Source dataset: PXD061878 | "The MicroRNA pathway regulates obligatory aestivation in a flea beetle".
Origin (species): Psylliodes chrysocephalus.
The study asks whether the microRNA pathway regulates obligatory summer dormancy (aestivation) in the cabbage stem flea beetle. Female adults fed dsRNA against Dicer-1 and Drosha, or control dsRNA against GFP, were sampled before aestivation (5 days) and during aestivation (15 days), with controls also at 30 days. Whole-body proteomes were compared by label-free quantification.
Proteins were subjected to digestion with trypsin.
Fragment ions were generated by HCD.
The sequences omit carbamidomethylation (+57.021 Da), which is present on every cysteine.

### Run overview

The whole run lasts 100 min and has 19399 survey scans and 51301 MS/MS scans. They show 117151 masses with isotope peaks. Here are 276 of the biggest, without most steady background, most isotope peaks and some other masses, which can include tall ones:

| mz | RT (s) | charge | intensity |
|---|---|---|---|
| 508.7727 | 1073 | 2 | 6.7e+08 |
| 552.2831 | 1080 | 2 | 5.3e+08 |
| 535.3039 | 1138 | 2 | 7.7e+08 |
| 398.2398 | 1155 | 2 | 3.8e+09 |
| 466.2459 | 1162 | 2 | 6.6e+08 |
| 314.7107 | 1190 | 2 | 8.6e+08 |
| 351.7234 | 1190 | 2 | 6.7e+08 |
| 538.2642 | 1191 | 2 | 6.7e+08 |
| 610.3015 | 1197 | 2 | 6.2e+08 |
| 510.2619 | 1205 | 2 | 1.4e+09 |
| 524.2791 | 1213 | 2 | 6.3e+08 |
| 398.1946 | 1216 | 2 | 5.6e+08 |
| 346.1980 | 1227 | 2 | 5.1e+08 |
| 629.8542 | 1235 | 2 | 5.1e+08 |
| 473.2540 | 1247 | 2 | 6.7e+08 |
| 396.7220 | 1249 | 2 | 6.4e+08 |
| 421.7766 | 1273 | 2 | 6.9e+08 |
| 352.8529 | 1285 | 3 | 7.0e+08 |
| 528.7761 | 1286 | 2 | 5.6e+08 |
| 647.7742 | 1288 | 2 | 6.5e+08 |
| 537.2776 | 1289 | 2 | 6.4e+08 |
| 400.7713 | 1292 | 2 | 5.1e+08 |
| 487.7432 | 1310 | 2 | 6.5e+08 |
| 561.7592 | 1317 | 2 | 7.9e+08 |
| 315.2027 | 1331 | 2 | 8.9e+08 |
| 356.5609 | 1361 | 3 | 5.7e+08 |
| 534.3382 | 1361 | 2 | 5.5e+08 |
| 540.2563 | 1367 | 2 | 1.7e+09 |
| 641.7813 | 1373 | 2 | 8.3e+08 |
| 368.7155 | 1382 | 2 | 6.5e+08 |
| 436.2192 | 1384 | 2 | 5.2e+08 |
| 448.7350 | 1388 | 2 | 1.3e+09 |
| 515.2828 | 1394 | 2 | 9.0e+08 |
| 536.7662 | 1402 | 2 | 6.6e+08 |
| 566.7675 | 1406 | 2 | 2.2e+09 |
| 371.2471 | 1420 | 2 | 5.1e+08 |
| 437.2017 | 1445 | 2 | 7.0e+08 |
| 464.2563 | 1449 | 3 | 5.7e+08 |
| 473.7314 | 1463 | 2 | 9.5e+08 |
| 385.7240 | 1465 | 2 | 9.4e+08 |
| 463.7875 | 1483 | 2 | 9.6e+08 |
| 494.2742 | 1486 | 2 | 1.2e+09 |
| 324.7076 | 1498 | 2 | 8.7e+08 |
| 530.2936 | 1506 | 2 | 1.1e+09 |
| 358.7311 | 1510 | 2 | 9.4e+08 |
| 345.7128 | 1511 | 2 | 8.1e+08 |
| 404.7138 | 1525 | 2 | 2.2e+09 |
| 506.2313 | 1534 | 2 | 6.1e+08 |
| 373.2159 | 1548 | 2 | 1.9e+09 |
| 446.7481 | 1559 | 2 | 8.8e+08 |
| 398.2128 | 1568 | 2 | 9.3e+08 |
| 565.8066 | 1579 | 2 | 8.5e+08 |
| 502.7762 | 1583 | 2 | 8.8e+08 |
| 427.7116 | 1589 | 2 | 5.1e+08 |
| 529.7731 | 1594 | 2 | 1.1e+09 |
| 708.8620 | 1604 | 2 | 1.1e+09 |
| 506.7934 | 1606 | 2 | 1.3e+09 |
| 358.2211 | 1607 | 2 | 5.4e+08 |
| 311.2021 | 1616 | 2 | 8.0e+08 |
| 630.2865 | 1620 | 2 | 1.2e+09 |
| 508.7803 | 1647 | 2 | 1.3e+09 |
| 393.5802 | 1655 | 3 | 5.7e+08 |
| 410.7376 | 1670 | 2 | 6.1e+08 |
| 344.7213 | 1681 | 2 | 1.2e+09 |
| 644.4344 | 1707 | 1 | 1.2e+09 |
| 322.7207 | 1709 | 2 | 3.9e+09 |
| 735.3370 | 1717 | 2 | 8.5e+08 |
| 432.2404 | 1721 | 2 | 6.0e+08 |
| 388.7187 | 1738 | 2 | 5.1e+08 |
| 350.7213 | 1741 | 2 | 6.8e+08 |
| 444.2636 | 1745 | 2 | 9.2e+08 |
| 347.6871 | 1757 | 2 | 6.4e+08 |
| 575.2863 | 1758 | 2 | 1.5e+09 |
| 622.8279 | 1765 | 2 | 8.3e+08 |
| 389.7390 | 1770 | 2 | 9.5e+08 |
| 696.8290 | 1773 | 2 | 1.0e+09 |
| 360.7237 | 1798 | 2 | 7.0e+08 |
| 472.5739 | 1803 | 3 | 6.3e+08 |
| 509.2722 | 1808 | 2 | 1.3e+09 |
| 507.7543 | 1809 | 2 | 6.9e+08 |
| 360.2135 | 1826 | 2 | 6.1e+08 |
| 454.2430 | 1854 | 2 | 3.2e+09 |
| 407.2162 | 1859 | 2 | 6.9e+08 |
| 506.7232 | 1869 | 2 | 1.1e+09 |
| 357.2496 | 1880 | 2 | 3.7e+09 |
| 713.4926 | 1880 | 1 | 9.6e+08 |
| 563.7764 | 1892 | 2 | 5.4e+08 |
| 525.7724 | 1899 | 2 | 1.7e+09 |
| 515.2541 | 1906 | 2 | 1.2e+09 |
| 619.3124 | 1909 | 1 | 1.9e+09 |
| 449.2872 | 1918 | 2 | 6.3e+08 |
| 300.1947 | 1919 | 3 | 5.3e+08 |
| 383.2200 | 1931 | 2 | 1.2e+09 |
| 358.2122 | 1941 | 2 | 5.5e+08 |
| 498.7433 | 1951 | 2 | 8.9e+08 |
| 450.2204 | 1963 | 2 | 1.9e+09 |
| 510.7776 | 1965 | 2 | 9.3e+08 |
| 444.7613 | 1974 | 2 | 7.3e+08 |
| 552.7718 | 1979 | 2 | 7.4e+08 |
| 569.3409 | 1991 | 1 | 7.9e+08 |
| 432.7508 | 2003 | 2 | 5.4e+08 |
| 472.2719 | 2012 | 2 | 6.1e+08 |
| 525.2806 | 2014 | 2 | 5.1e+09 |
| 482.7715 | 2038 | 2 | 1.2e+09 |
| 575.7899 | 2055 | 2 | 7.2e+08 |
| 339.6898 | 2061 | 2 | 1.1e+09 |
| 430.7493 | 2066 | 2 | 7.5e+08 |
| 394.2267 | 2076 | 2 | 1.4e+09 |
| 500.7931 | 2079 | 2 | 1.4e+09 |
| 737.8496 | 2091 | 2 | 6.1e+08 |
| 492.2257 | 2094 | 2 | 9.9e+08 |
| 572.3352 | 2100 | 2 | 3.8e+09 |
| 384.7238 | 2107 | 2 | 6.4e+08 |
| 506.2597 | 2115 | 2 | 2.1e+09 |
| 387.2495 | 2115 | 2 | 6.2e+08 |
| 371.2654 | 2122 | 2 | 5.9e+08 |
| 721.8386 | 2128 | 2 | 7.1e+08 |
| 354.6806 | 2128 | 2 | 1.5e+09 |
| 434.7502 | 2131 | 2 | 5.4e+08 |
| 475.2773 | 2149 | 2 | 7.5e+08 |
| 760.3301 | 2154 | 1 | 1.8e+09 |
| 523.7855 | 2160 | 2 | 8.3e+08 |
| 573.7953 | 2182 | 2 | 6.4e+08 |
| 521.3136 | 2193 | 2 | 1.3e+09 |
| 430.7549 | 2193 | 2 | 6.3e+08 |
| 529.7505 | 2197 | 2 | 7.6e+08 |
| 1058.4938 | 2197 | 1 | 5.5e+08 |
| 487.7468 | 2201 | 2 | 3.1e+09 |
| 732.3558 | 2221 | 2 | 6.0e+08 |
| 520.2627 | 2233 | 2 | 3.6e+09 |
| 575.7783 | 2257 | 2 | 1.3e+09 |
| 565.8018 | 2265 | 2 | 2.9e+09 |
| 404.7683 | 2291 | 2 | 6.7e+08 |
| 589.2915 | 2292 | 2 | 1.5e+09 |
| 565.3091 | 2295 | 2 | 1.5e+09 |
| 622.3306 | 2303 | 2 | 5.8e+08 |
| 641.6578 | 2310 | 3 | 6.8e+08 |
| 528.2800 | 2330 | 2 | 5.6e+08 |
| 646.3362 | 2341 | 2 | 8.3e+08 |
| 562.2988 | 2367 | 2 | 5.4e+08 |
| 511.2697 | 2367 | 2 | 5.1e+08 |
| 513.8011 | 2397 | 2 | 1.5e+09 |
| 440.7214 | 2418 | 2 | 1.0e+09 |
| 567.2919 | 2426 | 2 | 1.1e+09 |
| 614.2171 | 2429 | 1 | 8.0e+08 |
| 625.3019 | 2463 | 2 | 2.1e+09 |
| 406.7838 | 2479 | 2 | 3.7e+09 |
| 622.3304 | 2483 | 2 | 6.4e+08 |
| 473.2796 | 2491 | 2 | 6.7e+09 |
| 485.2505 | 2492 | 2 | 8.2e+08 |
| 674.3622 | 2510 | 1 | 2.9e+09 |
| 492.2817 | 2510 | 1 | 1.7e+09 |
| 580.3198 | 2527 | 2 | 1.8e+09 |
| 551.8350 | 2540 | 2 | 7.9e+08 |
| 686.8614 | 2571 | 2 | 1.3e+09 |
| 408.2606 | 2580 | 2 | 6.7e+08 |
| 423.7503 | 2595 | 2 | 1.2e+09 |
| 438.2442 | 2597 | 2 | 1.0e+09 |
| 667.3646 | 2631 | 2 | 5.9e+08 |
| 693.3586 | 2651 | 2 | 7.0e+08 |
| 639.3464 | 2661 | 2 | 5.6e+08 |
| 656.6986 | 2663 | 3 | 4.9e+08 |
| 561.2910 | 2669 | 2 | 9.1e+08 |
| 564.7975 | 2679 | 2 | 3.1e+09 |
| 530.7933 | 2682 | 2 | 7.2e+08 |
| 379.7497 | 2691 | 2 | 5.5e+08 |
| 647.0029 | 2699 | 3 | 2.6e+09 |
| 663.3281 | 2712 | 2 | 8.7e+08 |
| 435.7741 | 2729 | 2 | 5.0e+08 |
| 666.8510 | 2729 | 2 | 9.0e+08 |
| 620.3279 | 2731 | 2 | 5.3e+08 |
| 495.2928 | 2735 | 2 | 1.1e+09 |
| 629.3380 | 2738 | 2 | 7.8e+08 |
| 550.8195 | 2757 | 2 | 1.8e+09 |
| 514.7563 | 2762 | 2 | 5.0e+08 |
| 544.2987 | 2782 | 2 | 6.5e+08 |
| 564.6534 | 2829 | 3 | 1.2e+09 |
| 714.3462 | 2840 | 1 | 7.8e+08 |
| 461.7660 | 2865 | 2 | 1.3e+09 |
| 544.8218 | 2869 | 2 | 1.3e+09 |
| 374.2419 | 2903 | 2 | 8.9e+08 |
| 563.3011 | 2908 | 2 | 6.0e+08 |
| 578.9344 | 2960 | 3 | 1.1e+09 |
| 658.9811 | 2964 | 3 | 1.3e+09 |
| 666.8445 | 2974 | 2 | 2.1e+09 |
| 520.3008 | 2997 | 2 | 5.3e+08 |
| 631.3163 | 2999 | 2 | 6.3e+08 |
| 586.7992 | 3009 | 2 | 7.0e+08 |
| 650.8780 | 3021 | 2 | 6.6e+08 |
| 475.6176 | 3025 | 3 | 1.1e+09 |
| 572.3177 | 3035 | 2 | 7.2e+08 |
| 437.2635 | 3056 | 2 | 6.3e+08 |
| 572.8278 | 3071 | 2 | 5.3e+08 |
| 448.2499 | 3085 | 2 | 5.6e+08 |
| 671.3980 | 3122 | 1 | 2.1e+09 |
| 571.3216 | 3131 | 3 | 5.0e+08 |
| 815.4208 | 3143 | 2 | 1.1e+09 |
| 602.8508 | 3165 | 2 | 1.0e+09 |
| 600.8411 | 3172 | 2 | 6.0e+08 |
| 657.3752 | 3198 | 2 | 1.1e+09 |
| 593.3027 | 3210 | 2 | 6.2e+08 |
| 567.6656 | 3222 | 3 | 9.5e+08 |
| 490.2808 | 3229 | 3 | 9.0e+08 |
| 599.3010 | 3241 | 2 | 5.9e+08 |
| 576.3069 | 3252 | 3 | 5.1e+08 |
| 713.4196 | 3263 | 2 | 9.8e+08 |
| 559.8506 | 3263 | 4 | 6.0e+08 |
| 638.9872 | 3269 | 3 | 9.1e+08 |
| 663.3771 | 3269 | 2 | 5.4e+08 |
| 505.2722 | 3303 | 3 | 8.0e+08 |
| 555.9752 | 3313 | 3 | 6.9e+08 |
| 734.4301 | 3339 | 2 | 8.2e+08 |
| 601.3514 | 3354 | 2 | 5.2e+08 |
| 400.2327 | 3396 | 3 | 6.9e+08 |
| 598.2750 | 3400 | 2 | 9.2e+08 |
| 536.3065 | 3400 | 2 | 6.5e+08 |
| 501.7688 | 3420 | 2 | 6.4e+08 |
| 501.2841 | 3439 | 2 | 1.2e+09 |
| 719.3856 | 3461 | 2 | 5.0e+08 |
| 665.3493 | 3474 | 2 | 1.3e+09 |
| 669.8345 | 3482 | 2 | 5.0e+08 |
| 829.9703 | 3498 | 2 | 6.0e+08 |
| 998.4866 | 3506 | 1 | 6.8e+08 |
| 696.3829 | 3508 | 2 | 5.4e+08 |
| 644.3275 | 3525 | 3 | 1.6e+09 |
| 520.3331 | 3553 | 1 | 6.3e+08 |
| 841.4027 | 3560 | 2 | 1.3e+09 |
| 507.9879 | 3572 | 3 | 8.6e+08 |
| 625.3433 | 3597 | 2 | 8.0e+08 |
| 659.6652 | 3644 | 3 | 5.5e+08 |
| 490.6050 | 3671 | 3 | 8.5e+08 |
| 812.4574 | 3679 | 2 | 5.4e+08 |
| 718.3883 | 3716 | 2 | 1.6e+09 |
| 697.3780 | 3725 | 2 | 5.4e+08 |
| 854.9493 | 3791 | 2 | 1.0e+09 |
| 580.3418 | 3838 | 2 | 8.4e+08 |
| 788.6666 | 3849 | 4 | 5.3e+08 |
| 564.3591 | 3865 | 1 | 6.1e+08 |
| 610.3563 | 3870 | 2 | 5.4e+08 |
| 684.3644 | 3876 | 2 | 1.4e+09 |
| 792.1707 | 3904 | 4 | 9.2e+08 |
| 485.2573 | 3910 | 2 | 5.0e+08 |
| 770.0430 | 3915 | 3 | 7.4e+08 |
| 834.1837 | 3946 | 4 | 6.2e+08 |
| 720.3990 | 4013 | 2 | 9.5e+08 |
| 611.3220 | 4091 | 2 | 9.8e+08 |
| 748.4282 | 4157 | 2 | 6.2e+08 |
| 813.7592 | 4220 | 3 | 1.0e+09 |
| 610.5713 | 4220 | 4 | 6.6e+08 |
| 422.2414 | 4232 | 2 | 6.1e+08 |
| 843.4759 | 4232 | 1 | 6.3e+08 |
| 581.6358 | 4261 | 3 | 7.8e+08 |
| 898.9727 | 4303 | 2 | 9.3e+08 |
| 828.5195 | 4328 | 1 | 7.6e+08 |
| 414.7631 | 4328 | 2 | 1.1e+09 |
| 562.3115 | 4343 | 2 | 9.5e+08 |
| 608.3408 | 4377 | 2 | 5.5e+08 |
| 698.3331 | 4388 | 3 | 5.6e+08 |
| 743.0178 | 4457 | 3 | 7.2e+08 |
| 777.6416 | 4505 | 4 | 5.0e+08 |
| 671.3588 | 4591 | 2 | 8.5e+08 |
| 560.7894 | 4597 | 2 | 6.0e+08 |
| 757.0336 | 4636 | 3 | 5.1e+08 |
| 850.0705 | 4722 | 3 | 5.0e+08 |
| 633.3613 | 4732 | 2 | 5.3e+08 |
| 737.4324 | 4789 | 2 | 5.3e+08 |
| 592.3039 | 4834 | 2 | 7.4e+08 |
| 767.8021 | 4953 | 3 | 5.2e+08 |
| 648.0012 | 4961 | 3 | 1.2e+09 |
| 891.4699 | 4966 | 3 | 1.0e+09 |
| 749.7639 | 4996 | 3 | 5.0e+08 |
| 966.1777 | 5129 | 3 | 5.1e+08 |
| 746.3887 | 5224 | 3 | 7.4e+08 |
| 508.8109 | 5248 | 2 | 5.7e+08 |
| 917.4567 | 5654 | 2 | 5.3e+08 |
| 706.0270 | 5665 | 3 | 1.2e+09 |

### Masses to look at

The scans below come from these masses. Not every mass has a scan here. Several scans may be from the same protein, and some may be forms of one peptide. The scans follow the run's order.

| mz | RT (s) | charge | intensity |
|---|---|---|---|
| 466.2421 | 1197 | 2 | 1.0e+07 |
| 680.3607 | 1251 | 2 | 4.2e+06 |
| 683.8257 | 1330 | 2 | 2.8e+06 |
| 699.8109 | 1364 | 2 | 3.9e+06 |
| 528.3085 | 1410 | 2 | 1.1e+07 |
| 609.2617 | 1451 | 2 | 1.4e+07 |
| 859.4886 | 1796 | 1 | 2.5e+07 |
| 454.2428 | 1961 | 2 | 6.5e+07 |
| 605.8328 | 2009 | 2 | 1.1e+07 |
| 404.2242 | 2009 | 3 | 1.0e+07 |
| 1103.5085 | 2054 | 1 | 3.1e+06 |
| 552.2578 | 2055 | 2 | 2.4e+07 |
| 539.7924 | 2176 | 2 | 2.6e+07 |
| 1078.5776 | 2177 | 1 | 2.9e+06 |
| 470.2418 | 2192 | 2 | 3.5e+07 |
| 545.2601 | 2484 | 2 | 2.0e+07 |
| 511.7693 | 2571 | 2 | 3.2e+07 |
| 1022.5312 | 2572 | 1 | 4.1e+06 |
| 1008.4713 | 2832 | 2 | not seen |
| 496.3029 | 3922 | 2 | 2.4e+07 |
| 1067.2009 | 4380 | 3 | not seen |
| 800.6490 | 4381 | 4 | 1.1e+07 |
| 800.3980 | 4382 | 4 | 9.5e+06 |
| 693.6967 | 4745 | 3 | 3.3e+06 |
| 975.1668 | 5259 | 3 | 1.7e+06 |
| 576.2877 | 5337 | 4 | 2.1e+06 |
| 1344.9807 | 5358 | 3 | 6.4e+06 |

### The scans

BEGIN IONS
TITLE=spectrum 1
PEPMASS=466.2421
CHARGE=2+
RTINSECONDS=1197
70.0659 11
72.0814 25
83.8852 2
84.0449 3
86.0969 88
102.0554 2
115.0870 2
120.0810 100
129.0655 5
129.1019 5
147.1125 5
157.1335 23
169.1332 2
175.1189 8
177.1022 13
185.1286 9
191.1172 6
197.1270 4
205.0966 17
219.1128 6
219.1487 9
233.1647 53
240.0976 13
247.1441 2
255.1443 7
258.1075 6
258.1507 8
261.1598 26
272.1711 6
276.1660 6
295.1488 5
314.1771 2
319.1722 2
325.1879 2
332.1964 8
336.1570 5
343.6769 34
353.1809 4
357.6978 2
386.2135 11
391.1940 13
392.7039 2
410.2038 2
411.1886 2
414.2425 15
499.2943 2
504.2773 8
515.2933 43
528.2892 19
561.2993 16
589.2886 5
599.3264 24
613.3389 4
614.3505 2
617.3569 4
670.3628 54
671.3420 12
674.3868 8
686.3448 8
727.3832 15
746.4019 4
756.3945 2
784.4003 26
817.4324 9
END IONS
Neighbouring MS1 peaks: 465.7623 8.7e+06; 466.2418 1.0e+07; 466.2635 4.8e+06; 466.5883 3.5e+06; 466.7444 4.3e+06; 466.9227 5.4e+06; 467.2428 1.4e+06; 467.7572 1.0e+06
Peak identities: 175.12 [y1], 272.17 [y2], 386.21 [y4], 499.29 [y5], 613.34 [y7], 670.36 [y8], 727.38 [y9], 784.40 [y10], 392.70 [y10++], 205.10 [b2], 255.14 [y2-NH3], 177.10 [a2], 325.19 [internal-LGGP], 70.07 [imm. P], 86.10 [imm. L/I], 120.08 [imm. F]
Ranked matches:
1) FGGGGGLGGPR, 99%
Probably mixed in: IFAAGAQPR/2 at m/z 465.76, with 261.16 [b2], 332.20 [b3], 528.29 [y5], 599.33 [y6], 817.43 [y8]

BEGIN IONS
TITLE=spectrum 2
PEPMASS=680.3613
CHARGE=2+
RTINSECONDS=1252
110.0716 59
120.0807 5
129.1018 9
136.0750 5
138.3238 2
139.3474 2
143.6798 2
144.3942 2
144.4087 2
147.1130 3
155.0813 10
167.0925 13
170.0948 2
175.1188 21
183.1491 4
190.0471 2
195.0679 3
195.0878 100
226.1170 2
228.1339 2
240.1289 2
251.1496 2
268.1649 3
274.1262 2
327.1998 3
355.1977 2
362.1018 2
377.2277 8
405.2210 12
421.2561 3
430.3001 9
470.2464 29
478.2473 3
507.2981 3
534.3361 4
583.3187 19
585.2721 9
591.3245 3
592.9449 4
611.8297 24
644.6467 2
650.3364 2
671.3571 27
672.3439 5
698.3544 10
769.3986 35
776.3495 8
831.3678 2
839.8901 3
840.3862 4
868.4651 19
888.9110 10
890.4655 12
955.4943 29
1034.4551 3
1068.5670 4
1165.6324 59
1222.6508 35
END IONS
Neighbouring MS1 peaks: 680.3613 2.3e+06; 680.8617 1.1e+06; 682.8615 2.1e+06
Peak identities: 175.12 [y1], 470.25 [y4], 585.27 [y5], 698.35 [y6], 769.40 [y7], 868.47 [y8], 955.49 [y9], 478.25 [y9++], 1068.57 [y10], 1165.63 [y11], 583.32 [y11++], 1222.65 [y12], 611.83 [y12++], 195.09 [b2], 405.22 [b4], 591.32 [b6], 890.47 [b9], 274.13 [b3-H2O], 167.09 [a2], 377.23 [a4], 671.36 [prec-H2O++], 155.08 [internal-GP], 268.16 [internal-GPI], 355.20 [internal-GPIS], 110.07 [imm. H]
Ranked matches:
1) HGPISVAIDASHR, 99%

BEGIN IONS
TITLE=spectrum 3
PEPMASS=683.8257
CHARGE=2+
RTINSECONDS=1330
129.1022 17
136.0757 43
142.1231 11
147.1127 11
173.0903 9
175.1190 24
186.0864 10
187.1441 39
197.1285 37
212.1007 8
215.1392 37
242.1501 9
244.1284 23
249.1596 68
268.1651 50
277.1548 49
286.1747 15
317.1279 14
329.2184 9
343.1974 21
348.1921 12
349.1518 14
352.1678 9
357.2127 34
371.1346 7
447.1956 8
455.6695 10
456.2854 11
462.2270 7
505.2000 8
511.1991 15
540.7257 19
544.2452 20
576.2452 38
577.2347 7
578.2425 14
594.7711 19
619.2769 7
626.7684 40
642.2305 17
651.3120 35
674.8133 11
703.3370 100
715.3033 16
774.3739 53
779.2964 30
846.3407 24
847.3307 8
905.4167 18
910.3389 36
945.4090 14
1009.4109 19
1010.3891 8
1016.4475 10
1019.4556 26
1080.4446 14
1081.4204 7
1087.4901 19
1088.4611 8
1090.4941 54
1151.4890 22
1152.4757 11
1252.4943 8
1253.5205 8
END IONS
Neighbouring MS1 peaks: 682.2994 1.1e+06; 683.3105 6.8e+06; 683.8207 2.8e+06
Peak identities: 175.12 [y1], 703.34 [y6], 352.17 [y6++], 774.37 [y7], 905.42 [y8], 1019.46 [y9], 1090.49 [y10], 277.15 [b2], 348.19 [b3], 576.25 [b5-NH3], 249.16 [a2], 674.81 [prec-H2O++], 317.13 [internal-ANM], 349.15 [internal-YAN], 136.08 [imm. Y]
Ranked matches:
1) IYANMAPQSTDR, 99%

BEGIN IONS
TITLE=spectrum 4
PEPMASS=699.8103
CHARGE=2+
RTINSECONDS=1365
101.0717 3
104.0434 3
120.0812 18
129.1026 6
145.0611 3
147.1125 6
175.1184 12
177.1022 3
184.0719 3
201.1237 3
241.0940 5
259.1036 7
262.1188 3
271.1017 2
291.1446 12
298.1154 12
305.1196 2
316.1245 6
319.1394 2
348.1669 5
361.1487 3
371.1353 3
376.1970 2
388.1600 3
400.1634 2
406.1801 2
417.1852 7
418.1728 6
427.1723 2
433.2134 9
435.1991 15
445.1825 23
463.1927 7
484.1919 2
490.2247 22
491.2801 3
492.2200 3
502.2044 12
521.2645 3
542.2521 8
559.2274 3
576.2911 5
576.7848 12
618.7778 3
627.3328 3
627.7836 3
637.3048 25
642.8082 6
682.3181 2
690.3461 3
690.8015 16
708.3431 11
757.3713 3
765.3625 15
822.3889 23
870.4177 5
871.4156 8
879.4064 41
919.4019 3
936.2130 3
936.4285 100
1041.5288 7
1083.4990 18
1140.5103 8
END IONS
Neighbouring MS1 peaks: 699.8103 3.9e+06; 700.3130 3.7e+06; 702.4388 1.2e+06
Peak identities: 175.12 [y1], 376.20 [y3], 433.21 [y4], 637.30 [y6], 708.34 [y7], 765.36 [y8], 822.39 [y9], 879.41 [y10], 936.43 [y11], 1083.50 [y12], 542.25 [y12++], 1140.51 [y13], 627.78 [y15++], 145.06 [b2], 259.10 [b4], 316.12 [b5], 463.19 [b6], 919.40 [y11-NH3], 618.78 [y15-H2O++], 184.07 [b3-H2O], 241.09 [b4-H2O], 298.12 [b5-H2O], 445.18 [b6-H2O], 502.20 [b7-H2O], 559.23 [b8-H2O], 435.20 [a6], 690.80 [prec-H2O++], 262.12 [internal-GGF], 319.14 [internal-GGGF], 120.08 [imm. F]
Ranked matches:
1) GSGGGFGGGGAFGGSNR, 99%

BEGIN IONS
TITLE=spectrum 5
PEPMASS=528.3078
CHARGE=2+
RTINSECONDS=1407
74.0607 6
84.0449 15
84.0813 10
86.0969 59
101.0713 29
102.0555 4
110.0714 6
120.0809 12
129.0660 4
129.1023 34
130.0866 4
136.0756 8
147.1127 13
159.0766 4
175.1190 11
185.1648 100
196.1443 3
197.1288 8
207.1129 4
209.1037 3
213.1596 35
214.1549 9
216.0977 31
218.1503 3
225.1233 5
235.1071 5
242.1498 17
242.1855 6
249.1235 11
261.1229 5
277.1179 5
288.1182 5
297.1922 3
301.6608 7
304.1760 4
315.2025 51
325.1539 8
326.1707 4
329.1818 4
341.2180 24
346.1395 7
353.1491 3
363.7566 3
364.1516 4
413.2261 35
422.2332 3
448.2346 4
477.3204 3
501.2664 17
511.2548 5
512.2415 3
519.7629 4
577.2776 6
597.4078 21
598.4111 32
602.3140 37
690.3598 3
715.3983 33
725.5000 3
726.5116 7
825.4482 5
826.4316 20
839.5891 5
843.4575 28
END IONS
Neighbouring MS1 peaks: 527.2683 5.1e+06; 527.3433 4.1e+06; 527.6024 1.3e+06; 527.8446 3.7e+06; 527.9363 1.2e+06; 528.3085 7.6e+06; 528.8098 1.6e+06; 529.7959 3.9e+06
Peak identities: 147.11 [y1], 218.15 [y2], 315.20 [y3], 501.27 [y5], 602.31 [y6], 301.66 [y6++], 715.40 [y7], 843.46 [y8], 422.23 [y8++], 213.16 [b2], 341.22 [b3], 129.10 [y1-H2O], 130.09 [y1-NH3], 297.19 [y3-H2O], 825.45 [y8-H2O], 826.43 [y8-NH3], 413.23 [y8-H2O++], 185.16 [a2], 159.08 [internal-TG], 214.15 [internal-IQ-CO], 242.15 [internal-IQ], 288.12 [internal-TGE], 74.06 [imm. T], 84.04 [imm. E-H2O], 84.08 [imm. K-NH3], 86.10 [imm. L/I], 101.07 [imm. Q], 102.06 [imm. E]
Ranked matches:
1) VIQITGEPAK, 99%

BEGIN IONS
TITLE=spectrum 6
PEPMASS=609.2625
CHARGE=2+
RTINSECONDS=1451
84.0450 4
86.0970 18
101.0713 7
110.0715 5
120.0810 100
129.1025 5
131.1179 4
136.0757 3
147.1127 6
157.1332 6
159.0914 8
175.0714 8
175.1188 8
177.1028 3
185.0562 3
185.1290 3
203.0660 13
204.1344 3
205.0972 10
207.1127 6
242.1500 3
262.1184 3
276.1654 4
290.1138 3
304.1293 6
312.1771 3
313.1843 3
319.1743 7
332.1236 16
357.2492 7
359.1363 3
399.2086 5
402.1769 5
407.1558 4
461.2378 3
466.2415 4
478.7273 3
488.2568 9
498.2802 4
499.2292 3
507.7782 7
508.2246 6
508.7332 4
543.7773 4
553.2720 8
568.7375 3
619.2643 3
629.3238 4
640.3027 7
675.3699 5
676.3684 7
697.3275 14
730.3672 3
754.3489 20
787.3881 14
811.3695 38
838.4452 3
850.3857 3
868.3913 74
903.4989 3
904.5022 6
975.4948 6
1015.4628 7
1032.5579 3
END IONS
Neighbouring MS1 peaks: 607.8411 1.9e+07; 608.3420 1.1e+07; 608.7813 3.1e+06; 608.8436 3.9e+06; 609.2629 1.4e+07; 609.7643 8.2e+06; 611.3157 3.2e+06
Peak identities: 175.12 [y1], 319.17 [y3], 466.24 [y4], 553.27 [y5], 640.30 [y6], 697.33 [y7], 754.35 [y8], 811.37 [y9], 868.39 [y10], 1015.46 [y11], 203.07 [b2], 407.16 [b4], 850.39 [y10-H2O], 499.23 [y11-H2O++], 185.06 [b2-H2O], 332.12 [b3-H2O], 175.07 [a2], 177.10 [internal-FG-CO], 205.10 [internal-FG], 262.12 [internal-FGG], 120.08 [imm. F]
Ranked matches:
1) DSFGGGGSSFGSR, 99%

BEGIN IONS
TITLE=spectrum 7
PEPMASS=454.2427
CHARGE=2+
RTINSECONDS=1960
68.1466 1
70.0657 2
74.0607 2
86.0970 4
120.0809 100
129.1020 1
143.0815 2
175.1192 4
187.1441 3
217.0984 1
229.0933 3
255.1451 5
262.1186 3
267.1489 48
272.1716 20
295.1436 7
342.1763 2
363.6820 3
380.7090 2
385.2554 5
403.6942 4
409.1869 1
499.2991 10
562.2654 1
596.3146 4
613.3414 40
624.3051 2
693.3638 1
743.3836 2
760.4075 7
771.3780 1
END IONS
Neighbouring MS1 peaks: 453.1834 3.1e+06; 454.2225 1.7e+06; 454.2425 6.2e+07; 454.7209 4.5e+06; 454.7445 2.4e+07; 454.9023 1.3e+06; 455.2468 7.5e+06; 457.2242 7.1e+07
Peak identities: nothing assigned
Ranked matches: no peptide assigned

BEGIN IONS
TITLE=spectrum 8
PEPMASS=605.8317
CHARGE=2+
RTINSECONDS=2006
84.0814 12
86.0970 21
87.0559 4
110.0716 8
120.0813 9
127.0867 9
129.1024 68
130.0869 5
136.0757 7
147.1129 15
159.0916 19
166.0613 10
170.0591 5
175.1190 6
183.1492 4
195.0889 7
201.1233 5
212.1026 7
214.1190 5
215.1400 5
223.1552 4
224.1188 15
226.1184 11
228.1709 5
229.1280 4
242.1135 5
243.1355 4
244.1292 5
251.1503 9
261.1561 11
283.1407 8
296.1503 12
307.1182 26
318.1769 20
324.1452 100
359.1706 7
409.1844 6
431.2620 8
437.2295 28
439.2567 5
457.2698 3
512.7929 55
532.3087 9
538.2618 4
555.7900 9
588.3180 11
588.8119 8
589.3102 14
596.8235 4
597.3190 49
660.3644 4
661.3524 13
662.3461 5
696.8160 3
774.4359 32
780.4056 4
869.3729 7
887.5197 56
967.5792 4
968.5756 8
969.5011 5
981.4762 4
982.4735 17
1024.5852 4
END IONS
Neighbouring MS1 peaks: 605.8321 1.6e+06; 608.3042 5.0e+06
Peak identities: 147.11 [y1], 261.16 [y2], 318.18 [y3], 431.26 [y4], 532.31 [y5], 661.35 [y6], 774.44 [y7], 887.52 [y8], 1024.59 [y9], 512.79 [y9++], 324.15 [b2], 437.23 [b3], 780.41 [b6], 129.10 [y1-H2O], 130.09 [y1-NH3], 244.13 [y2-NH3], 296.15 [a2], 596.82 [prec-H2O++], 597.32 [prec-NH3++], 215.14 [internal-TI], 223.16 [internal-HL-CO], 243.14 [internal-IE], 251.15 [internal-HL], 84.08 [imm. K-NH3], 86.10 [imm. L/I], 87.06 [imm. N], 110.07 [imm. H], 159.09 [imm. W]
Ranked matches:
1) WHLIETIGNK, 99%

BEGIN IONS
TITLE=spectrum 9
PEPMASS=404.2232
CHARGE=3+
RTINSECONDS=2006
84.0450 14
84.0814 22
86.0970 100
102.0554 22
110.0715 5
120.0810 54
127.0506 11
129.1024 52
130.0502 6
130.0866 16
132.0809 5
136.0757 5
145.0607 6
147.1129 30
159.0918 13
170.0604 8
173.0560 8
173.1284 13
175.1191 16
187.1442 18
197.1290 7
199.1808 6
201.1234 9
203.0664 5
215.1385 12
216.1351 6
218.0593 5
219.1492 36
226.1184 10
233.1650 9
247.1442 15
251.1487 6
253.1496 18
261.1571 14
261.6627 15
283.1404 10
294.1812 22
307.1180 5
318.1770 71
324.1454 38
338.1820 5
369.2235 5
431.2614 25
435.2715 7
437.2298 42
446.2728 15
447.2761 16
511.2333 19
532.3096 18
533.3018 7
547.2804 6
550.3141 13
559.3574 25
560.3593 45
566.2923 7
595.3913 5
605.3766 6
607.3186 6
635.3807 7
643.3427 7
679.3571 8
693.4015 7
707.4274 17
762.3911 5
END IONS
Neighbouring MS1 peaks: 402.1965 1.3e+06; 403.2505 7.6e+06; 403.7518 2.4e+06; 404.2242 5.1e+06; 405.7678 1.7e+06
The same neutral mass as scan 8, in a different charge state and at about the same time. Recurring here: that scan's b2, b3, y1, y2, y3, y4 and y5.
Peak identities: 147.11 [y1], 261.16 [y2], 318.18 [y3], 431.26 [y4], 216.14 [y4++], 532.31 [y5], 324.15 [b2], 437.23 [b3], 550.31 [b4], 679.36 [b5], 129.10 [y1-H2O], 130.09 [y1-NH3], 643.34 [y6-H2O], 762.39 [b6-H2O], 84.05 [imm. E-H2O], 84.08 [imm. K-NH3], 86.10 [imm. L/I], 102.06 [imm. E], 110.07 [imm. H], 159.09 [imm. W]
Ranked matches:
1) WHLIETIGNK, 99%

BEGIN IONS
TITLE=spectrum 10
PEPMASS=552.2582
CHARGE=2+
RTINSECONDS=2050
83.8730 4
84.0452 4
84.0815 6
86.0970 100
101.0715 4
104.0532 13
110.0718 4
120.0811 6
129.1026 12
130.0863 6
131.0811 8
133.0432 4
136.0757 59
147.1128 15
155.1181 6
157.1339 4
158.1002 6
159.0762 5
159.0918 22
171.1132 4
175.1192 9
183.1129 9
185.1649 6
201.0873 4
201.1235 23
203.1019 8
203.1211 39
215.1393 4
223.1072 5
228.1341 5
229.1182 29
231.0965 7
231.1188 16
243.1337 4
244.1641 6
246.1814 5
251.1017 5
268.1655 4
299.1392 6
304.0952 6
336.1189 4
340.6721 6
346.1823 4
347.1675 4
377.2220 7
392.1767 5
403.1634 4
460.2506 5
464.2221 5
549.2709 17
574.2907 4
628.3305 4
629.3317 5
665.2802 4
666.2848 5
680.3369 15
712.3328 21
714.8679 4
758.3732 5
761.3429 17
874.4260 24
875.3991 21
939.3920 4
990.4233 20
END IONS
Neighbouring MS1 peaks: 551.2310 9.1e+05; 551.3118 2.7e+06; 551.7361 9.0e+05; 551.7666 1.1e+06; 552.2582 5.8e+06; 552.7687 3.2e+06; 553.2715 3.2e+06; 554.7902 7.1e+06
Peak identities: 147.11 [y1], 246.18 [y2], 377.22 [y3], 549.27 [y5], 712.33 [y6], 875.40 [y7], 990.42 [y8], 229.12 [b2], 129.10 [y1-H2O], 130.09 [y1-NH3], 939.39 [b8-H2O], 201.12 [a2], 304.10 [internal-GDM], 336.12 [internal-YGD], 403.16 [internal-GDMV], 84.08 [imm. K-NH3], 86.10 [imm. L/I], 104.05 [imm. M], 136.08 [imm. Y]
Ranked matches:
1) IDYYGDMVK, 99%

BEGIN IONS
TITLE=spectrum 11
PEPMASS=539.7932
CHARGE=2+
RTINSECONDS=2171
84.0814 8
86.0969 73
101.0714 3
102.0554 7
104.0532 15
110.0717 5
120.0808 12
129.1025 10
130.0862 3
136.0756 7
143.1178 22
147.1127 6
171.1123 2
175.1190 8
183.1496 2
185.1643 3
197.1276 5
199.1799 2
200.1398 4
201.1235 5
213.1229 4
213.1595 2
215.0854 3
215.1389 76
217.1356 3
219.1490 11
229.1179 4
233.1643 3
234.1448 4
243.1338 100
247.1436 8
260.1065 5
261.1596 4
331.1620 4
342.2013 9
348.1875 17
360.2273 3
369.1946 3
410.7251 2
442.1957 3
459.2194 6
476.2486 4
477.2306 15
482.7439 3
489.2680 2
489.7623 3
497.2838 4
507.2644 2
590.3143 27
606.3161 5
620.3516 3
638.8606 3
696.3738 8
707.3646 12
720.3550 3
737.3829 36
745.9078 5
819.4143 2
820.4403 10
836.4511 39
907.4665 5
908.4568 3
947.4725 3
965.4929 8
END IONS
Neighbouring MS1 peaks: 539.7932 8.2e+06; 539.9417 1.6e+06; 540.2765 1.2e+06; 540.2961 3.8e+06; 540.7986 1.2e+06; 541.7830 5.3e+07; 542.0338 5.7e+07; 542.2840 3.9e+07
Peak identities: 147.11 [y1], 234.14 [y2], 348.19 [y3], 477.23 [y4], 590.31 [y5], 737.38 [y6], 369.19 [y6++], 836.45 [y7], 965.49 [y8], 243.13 [b2], 342.20 [b3], 489.27 [b4], 129.10 [y1-H2O], 130.09 [y1-NH3], 331.16 [y3-NH3], 459.22 [y4-H2O], 720.36 [y6-NH3], 215.14 [a2], 201.12 [internal-EV-CO], 219.15 [internal-VF-CO], 229.12 [internal-EV], 233.16 [internal-FL-CO], 247.14 [internal-VF], 261.16 [internal-FL], 360.23 [internal-VFL], 84.08 [imm. K-NH3], 86.10 [imm. L/I], 102.06 [imm. E], 120.08 [imm. F]
Ranked matches:
1) LEVFLENSK, 99%

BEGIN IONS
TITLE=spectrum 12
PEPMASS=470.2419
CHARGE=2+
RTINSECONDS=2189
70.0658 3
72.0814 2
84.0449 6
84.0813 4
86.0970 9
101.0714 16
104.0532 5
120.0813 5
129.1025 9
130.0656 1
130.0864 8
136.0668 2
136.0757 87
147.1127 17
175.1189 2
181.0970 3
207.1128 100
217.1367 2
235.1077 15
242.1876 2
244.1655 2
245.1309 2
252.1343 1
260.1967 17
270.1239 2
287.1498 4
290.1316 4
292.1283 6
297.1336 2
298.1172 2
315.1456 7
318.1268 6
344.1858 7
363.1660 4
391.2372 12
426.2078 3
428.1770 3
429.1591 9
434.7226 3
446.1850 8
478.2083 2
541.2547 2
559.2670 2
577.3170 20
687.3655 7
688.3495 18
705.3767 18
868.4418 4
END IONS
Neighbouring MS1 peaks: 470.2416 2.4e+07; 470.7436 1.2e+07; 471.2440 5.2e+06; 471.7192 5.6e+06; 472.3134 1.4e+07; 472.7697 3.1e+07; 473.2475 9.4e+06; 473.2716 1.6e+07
Peak identities: 147.11 [y1], 260.20 [y2], 391.24 [y3], 577.32 [y4], 705.38 [y5], 868.44 [y6], 434.72 [y6++], 235.11 [b2], 363.17 [b3], 129.10 [y1-H2O], 130.09 [y1-NH3], 242.19 [y2-H2O], 688.35 [y5-NH3], 426.21 [y6-NH3++], 207.11 [a2], 217.14 [internal-ML-CO], 245.13 [internal-ML], 287.15 [internal-QW-CO], 290.13 [internal-WM-CO], 292.13 [internal-YQ], 315.15 [internal-QW], 318.13 [internal-WM], 446.19 [internal-QWM], 478.21 [internal-YQW], 559.27 [internal-QWML], 84.04 [imm. Q-NH3], 84.08 [imm. K-NH3], 86.10 [imm. L/I], 101.07 [imm. Q], 104.05 [imm. M], 136.08 [imm. Y]
Ranked matches:
1) AYQWMLK, 99%

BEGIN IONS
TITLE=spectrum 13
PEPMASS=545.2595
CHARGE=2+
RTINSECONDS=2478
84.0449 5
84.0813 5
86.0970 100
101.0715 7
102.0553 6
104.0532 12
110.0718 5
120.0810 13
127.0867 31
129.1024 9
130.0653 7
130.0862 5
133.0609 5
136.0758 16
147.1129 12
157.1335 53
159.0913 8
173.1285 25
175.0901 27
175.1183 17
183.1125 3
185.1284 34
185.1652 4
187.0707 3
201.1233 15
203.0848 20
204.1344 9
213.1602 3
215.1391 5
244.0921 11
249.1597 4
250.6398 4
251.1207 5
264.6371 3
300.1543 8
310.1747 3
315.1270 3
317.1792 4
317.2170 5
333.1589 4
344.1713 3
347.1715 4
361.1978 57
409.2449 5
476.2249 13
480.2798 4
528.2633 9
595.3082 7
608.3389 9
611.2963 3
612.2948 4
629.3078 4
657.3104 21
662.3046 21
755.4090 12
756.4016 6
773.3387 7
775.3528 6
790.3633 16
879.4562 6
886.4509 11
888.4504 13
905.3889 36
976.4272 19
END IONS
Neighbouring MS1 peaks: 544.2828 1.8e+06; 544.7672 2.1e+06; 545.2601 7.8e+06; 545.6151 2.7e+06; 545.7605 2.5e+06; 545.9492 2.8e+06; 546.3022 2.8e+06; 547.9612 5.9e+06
Peak identities: 175.12 [y1], 361.20 [y2], 476.22 [y3], 662.30 [y4], 790.36 [y5], 905.39 [y6], 976.43 [y7], 185.13 [b2], 300.15 [b3], 344.17 [y2-NH3], 773.34 [y5-NH3], 157.13 [a2], 187.07 [internal-AD], 244.09 [internal-DQ], 315.13 [internal-ADQ], 84.04 [imm. Q-NH3], 86.10 [imm. L/I], 101.07 [imm. Q], 159.09 [imm. W]
Ranked matches:
1) LADQWDWR, 99%

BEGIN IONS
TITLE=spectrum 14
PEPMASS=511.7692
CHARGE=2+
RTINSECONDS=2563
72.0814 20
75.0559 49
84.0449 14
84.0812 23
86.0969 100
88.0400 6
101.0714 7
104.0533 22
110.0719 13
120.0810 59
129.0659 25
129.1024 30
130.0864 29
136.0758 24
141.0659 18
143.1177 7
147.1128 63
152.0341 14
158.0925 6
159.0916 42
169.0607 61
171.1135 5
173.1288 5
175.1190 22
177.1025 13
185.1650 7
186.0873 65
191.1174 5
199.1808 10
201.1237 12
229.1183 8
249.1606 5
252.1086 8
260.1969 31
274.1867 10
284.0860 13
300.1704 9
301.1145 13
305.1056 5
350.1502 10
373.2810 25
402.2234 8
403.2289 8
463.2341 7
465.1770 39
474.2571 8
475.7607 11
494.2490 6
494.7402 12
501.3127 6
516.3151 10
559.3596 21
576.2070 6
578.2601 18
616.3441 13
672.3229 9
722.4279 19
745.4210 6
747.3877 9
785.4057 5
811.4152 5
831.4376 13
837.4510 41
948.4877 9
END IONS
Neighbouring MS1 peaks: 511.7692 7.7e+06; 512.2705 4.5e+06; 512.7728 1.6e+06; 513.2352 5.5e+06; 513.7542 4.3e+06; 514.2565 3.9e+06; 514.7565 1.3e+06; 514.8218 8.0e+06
Peak identities: 147.11 [y1], 260.20 [y2], 373.28 [y3], 559.36 [y4], 722.43 [y5], 837.45 [y6], 186.09 [b2], 301.11 [b3], 129.10 [y1-H2O], 130.09 [y1-NH3], 948.49 [y7-NH3], 474.26 [y7-H2O++], 169.06 [b2-NH3], 284.09 [b3-NH3], 158.09 [a2], 300.17 [internal-WL], 350.15 [internal-YW], 463.23 [internal-YWL], 465.18 [internal-DYW], 578.26 [internal-DYWL], 84.04 [imm. Q-NH3], 84.08 [imm. K-NH3], 86.10 [imm. L/I], 88.04 [imm. D], 101.07 [imm. Q], 136.08 [imm. Y], 159.09 [imm. W]
Ranked matches:
1) GQDYWLIK, 99%

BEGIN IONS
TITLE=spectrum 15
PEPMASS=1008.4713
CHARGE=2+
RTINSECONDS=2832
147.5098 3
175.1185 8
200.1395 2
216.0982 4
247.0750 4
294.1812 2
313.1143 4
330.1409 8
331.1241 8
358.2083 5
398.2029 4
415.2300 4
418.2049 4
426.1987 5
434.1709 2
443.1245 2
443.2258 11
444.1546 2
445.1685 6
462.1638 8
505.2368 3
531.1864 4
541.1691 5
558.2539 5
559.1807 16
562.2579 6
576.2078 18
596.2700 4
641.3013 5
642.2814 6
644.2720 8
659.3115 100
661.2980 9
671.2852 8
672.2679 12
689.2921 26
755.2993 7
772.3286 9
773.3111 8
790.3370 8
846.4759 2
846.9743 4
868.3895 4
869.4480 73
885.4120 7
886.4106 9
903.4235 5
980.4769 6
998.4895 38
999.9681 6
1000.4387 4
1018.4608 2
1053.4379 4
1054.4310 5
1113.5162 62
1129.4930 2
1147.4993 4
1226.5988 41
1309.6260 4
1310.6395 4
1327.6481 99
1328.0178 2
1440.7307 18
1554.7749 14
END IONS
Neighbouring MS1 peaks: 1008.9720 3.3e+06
Peak identities: 175.12 [y1], 418.20 [y3], 505.24 [y4], 562.26 [y5], 659.31 [y6], 869.45 [y8], 998.49 [y9], 1113.52 [y10], 1226.60 [y11], 1327.65 [y12], 1440.73 [y13], 1554.77 [y14], 247.08 [b2], 462.16 [b5], 576.21 [b6], 689.29 [b7], 790.34 [b8], 903.42 [b9], 1147.50 [b11], 641.30 [y6-H2O], 642.28 [y6-NH3], 980.48 [y9-H2O], 1309.63 [y12-H2O], 444.15 [b5-H2O], 559.18 [b6-NH3], 671.29 [b7-H2O], 672.27 [b7-NH3], 772.33 [b8-H2O], 773.31 [b8-NH3], 885.41 [b9-H2O], 1000.44 [b10-H2O], 434.17 [a5], 661.30 [a7], 216.10 [internal-SGA], 313.11 [internal-SNE-H2O], 330.14 [internal-SGAN], 331.12 [internal-SNE], 1310.64 [y12-H2O M+1]
Ranked matches:
1) MDSGANITIDEPLPGSNER, 99%

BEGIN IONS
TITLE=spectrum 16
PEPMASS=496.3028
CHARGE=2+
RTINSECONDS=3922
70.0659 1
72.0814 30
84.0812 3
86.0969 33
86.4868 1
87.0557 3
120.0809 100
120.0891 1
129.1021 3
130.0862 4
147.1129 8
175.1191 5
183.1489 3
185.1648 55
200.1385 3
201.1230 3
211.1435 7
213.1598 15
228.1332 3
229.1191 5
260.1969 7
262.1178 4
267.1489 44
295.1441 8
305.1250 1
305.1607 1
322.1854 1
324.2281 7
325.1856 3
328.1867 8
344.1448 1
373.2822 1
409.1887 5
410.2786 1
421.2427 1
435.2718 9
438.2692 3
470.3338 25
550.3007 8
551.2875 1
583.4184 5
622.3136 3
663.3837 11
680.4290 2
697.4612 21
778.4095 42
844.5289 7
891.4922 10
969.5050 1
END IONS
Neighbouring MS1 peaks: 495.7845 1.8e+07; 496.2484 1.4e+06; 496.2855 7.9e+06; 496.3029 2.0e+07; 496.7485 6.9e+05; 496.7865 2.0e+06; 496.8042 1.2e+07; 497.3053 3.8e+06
Peak identities: 147.11 [y1], 260.20 [y2], 373.28 [y3], 470.33 [y4], 583.42 [y5], 697.46 [y6], 844.53 [y7], 295.14 [b2], 409.19 [b3], 129.10 [y1-H2O], 130.09 [y1-NH3], 680.43 [y6-NH3], 267.15 [a2], 183.15 [internal-LP-CO], 200.14 [internal-NL-CO], 211.14 [internal-LP], 228.13 [internal-NL], 262.12 [internal-FN], 324.23 [internal-LPL], 325.19 [internal-NLP], 438.27 [internal-NLPL], 70.07 [imm. P], 84.08 [imm. K-NH3], 86.10 [imm. L/I], 87.06 [imm. N], 120.08 [imm. F]
Ranked matches:
1) FFNLPLIK, 99%
Probably mixed in: VLDLDLFR/2 at m/z 495.78, with 175.12 [y1], 213.16 [b2], 322.19 [y2], 328.19 [b3], 435.27 [y3], 550.30 [y4], 663.38 [y5], 778.41 [y6], 891.49 [y7]

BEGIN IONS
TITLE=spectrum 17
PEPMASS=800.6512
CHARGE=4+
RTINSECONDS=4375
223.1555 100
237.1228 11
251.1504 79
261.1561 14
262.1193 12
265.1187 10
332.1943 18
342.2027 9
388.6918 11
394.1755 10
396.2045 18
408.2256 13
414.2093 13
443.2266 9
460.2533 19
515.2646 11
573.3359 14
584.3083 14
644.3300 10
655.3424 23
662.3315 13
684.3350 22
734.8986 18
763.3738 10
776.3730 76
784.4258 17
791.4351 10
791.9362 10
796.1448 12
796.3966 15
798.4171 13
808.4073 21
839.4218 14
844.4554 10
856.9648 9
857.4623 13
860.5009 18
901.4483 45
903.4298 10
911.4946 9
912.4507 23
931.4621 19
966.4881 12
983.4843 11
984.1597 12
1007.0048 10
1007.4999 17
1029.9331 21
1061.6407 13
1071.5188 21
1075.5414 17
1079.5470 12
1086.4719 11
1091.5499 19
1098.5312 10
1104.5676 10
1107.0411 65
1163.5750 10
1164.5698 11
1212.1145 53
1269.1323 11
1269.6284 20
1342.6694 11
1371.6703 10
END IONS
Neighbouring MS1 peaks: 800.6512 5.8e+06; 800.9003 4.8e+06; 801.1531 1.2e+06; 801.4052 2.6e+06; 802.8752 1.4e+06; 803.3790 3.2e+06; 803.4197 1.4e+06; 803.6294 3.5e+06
Peak identities: 261.16 [y2], 408.23 [y3], 684.34 [y5], 912.45 [y7], 1007.00 [y16++], 1071.52 [y17++], 1107.04 [y18++], 1163.58 [y19++], 1212.11 [y20++], 808.41 [y20+++], 1269.13 [y21++], 1342.67 [y22++], 983.48 [y24+++], 251.15 [b2], 414.21 [b3], 515.26 [b4], 662.33 [b5], 776.37 [b6], 388.69 [b6++], 1075.54 [b18++], 1098.53 [y18-NH3++], 396.20 [b3-H2O], 644.33 [b5-H2O], 223.16 [a2], 796.14 [prec-NH3++++], 237.12 [internal-YT-CO], 262.12 [internal-FN], 265.12 [internal-YT], 796.40 [prec-NH3++++ M+1], 1007.50 [y16++ M+1], 1269.63 [y21++ M+1]
Ranked matches:
1) HIYTFNPIAEFIRPEYTGHLDFEFNK isolated at M+1, 99%

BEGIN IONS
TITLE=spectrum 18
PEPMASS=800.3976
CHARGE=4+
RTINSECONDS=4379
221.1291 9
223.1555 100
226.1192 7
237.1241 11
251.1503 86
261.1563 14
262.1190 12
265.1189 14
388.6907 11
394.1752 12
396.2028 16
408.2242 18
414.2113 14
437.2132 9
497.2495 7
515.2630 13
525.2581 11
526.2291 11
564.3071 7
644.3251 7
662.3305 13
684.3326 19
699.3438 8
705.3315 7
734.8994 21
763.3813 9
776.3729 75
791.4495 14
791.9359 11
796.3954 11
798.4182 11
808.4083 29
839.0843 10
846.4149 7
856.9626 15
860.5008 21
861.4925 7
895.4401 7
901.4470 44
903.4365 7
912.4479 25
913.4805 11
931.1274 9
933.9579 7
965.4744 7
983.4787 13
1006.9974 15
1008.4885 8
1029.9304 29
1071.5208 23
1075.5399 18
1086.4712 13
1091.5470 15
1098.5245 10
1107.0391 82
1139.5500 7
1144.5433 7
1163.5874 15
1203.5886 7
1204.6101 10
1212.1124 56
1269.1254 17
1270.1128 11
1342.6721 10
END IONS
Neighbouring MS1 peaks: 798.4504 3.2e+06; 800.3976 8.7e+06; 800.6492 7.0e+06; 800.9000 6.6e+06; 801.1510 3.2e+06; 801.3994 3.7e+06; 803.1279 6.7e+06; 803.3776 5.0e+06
Peak identities: 261.16 [y2], 408.22 [y3], 684.33 [y5], 912.45 [y7], 525.26 [y8++], 1007.00 [y16++], 1071.52 [y17++], 1107.04 [y18++], 1163.59 [y19++], 1212.11 [y20++], 808.41 [y20+++], 1269.13 [y21++], 846.41 [y21+++], 1342.67 [y22++], 895.44 [y22+++], 983.48 [y24+++], 251.15 [b2], 414.21 [b3], 515.26 [b4], 662.33 [b5], 776.37 [b6], 388.69 [b6++], 437.21 [b7++], 1075.54 [b18++], 839.08 [b21+++], 931.13 [b23+++], 1098.52 [y18-NH3++], 1203.59 [y20-NH3++], 396.20 [b3-H2O], 497.25 [b4-H2O], 644.33 [b5-H2O], 223.16 [a2], 237.12 [internal-YT-CO], 262.12 [internal-FN], 265.12 [internal-YT], 526.23 [internal-YTFN]
Ranked matches:
1) HIYTFNPIAEFIRPEYTGHLDFEFNK, 99%

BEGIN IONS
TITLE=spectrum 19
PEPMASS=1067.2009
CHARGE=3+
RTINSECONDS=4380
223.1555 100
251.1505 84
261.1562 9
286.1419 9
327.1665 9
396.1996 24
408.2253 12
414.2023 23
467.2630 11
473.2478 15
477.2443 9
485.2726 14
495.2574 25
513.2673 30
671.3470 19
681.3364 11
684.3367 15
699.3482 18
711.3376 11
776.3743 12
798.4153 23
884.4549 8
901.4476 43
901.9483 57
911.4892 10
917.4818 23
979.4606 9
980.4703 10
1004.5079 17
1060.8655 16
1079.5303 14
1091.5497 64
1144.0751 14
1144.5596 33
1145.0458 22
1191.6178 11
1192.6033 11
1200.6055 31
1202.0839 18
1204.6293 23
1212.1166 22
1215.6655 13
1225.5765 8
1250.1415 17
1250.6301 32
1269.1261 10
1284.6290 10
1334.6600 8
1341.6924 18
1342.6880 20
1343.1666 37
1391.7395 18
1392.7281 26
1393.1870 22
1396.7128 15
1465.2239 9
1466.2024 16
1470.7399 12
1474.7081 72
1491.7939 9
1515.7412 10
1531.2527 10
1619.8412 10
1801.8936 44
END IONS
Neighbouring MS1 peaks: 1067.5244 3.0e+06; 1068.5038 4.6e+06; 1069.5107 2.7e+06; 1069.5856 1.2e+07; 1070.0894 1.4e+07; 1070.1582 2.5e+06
Peak identities: 261.16 [y2], 408.23 [y3], 684.34 [y5], 1212.12 [y20++], 1269.13 [y21++], 1393.19 [y23++], 1474.71 [y24++], 1531.25 [y25++], 251.15 [b2], 776.37 [b6], 1144.08 [b19++], 1200.61 [b20++], 1466.20 [y24-NH3++], 396.20 [b3-H2O], 1191.62 [b20-H2O++], 223.16 [a2], 1060.87 [prec-H2O+++]
Ranked matches:
1) HIYTFNPIAEFIRPEYTGHLDFEFNK isolated at M+1, 90%

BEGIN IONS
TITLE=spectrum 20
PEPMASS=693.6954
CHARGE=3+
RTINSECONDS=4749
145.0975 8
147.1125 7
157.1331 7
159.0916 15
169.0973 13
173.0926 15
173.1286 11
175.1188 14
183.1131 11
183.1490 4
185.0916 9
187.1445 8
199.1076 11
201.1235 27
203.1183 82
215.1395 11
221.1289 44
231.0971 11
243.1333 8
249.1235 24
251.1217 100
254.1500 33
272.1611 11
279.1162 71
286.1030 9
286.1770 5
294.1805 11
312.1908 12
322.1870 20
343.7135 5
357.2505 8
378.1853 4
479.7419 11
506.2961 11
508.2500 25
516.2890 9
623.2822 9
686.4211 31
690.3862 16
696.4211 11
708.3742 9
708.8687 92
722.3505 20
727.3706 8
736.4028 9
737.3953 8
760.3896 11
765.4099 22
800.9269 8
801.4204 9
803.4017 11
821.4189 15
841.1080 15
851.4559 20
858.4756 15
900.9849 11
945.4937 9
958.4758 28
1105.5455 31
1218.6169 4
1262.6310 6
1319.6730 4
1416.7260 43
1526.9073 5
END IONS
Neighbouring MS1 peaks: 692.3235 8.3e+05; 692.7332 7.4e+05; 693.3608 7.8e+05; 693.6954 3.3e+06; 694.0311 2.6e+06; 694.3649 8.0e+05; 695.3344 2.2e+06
Peak identities: nothing assigned
Ranked matches: not identified

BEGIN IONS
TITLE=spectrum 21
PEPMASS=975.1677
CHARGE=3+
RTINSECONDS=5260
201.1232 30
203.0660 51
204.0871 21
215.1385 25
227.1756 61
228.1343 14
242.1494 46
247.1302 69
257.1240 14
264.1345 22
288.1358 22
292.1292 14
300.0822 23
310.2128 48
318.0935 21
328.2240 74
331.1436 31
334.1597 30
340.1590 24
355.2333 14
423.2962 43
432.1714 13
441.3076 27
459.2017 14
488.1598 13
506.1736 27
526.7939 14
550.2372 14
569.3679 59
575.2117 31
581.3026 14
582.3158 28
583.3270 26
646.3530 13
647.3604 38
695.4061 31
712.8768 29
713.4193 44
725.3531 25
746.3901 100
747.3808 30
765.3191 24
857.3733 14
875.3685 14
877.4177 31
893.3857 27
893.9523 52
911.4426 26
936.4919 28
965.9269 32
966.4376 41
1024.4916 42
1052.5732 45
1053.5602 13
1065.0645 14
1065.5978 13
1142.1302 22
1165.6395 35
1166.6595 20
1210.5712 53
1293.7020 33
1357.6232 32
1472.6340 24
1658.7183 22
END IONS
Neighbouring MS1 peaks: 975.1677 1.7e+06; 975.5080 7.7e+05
Peak identities: 247.13 [y2], 334.16 [y3], 550.24 [y5], 765.32 [y7], 893.39 [y8], 227.18 [b2], 328.22 [b3], 441.31 [b4], 569.37 [b5], 713.42 [b7], 1052.57 [b10], 1293.70 [b12], 875.37 [y8-H2O], 310.21 [b3-H2O], 423.30 [b4-H2O], 695.41 [b7-H2O], 300.08 [internal-DSD-H2O], 318.09 [internal-DSD], 340.16 [internal-PNQ], 355.23 [internal-LLQ], 432.17 [internal-QSTD], 581.30 [internal-PNQIQ]
Ranked matches:
1) IITIQGSPNQIQM[Oxidation]AQYLLQQSTDSDL isolated at M+2, 90%

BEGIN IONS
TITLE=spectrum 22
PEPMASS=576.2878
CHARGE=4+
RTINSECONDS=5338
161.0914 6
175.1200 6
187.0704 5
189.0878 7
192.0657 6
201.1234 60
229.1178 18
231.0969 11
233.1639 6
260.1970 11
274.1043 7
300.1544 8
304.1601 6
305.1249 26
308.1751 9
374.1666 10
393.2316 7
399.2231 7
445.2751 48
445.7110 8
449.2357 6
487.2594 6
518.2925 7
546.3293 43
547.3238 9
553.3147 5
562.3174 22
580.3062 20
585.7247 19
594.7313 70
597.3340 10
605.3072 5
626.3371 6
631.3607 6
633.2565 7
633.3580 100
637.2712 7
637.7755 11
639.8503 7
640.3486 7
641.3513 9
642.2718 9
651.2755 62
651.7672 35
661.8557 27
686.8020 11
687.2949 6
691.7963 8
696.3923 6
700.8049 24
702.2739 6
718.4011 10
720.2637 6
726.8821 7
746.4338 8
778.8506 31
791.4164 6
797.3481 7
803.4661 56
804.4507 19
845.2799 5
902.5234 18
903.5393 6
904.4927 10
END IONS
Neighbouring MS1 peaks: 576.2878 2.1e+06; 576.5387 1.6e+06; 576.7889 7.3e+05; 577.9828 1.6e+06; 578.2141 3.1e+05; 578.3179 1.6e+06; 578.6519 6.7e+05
Peak identities: nothing assigned
Ranked matches: none found

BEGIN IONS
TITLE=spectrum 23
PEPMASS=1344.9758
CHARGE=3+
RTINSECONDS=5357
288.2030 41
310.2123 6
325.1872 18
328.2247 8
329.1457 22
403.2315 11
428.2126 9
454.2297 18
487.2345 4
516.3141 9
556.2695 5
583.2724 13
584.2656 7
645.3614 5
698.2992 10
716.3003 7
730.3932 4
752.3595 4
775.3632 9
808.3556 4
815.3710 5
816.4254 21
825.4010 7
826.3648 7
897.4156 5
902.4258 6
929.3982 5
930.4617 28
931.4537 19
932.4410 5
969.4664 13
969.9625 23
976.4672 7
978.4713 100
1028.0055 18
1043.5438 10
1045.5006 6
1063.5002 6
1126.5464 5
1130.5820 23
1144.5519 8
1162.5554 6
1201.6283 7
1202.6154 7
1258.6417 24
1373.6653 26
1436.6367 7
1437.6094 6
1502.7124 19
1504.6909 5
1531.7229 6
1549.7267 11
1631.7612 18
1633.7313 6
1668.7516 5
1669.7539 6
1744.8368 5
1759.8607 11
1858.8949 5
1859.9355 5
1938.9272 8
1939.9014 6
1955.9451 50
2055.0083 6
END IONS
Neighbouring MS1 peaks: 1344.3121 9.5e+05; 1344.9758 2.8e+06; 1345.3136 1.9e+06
Peak identities: 288.20 [y2], 403.23 [y3], 516.31 [y4], 645.36 [y5], 816.43 [y7], 930.46 [y8], 1043.54 [y9], 1130.58 [y10], 1201.63 [y11], 1258.64 [y12], 1373.67 [y13], 1502.71 [y14], 1631.76 [y15], 1744.84 [y16], 1858.89 [y17], 1955.95 [y18], 978.47 [y18++], 2055.01 [y19], 1028.01 [y19++], 328.22 [b3], 730.39 [b7], 976.47 [b9], 1063.50 [b10], 1162.56 [b11], 1436.64 [b13], 1549.73 [b14], 1938.93 [y18-NH3], 969.47 [y18-H2O++], 969.96 [y18-NH3++], 1126.55 [y21-NH3++], 310.21 [b3-H2O], 1045.50 [b10-H2O], 1144.55 [b11-H2O], 1531.72 [b14-H2O], 325.19 [internal-PNL], 329.15 [internal-VND], 428.21 [internal-VNDV], 454.23 [internal-PNLE], 487.23 [internal-VCNI], 583.27 [internal-PNLEE], 698.30 [internal-PNLEEN[Deamidated]]
Ranked matches:
1) LLTLSSDMDSVCNIVNDVVPNLEEN[Deamidated]GASINGNELDLR isolated at M+2, 90%

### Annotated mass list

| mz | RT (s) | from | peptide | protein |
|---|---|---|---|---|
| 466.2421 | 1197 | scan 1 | FGGGGGLGGPR | K Homology domain-containing protein (A0A9P0GCQ7) |
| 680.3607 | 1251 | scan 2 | HGPISVAIDASHR | Digestive cysteine proteinase 1 (A0A9P0GGN1) |
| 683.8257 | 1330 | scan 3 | IYANMAPQSTDR | K Homology domain-containing protein (A0A9P0GCQ7) |
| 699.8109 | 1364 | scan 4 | GSGGGFGGGGAFGGSNR | K Homology domain-containing protein (A0A9P0GCQ7) |
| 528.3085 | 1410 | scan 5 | VIQITGEPAK | K Homology domain-containing protein (A0A9P0GCQ7) |
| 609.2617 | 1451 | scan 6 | DSFGGGGSSFGSR | K Homology domain-containing protein (A0A9P0GCQ7) |
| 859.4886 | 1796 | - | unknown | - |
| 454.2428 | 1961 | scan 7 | unknown | - |
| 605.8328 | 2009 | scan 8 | WHLIETIGNK | Digestive cysteine proteinase 1 (A0A9P0GGN1) |
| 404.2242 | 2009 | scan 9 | WHLIETIGNK | Digestive cysteine proteinase 1 (A0A9P0GGN1) |
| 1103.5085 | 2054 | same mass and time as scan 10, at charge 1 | IDYYGDMVK | Digestive cysteine proteinase 1 (A0A9P0GGN1) |
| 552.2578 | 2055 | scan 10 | IDYYGDMVK | Digestive cysteine proteinase 1 (A0A9P0GGN1) |
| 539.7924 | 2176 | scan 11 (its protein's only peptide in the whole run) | LEVFLENSK | Cathepsin propeptide inhibitor domain-containing protein (A0A9P0CL34) (rests on one peptide) |
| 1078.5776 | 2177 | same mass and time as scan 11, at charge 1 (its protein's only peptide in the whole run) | LEVFLENSK | Cathepsin propeptide inhibitor domain-containing protein (A0A9P0CL34) (rests on one peptide) |
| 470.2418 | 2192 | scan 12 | AYQWMLK | Digestive cysteine proteinase 1 (A0A9P0GGN1) |
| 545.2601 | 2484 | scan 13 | LADQWDWR | Digestive cysteine proteinase 1 (A0A9P0GGN1) |
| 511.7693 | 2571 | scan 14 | GQDYWLIK | Digestive cysteine proteinase 1 (A0A9P0GGN1) |
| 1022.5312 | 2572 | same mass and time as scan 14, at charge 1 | GQDYWLIK | Digestive cysteine proteinase 1 (A0A9P0GGN1) |
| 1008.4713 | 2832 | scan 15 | MDSGANITIDEPLPGSNER | K Homology domain-containing protein (A0A9P0GCQ7) |
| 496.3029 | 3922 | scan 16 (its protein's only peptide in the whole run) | FFNLPLIK | BolA-like protein DDB_G0274169 (A0A9P0CZ33) (rests on one peptide) |
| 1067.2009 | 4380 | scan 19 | HIYTFNPIAEFIRPEYTGHLDFEFNK isolated at M+1 | Digestive cysteine proteinase 1 (A0A9P0GGN1) |
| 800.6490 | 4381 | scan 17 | HIYTFNPIAEFIRPEYTGHLDFEFNK isolated at M+1 | Digestive cysteine proteinase 1 (A0A9P0GGN1) |
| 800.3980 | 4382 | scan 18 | HIYTFNPIAEFIRPEYTGHLDFEFNK | Digestive cysteine proteinase 1 (A0A9P0GGN1) |
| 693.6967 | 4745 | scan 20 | unknown | - |
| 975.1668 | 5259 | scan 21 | IITIQGSPNQIQM[Oxidation]AQYLLQQSTDSDL isolated at M+2 | K Homology domain-containing protein (A0A9P0GCQ7) |
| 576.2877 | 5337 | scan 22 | unknown | - |
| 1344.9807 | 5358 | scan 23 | LLTLSSDMDSVCNIVNDVVPNLEEN[Deamidated]GASINGNELDLR isolated at M+2 | K Homology domain-containing protein (A0A9P0GCQ7) |

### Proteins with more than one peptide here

- Scans 1, 3, 4, 5, 6, 15, 21 and 23: 8 peptides of K Homology domain-containing protein (PSYICH_LOCUS11688, A0A9P0GCQ7). These scans cover residues 73-109, 141-162, 240-250, 262-278, 323-335 and 415-459 of its 459 residues.
- Scans 2, 8, 9, 10, 12, 13, 14, 17, 18 and 19: 7 peptides of Digestive cysteine proteinase 1 (PSYICH_LOCUS10372, A0A9P0GGN1). These scans cover residues 71-79, 147-156, 234-259, 341-348, 414-420, 472-484 and 520-527 of its 560 residues.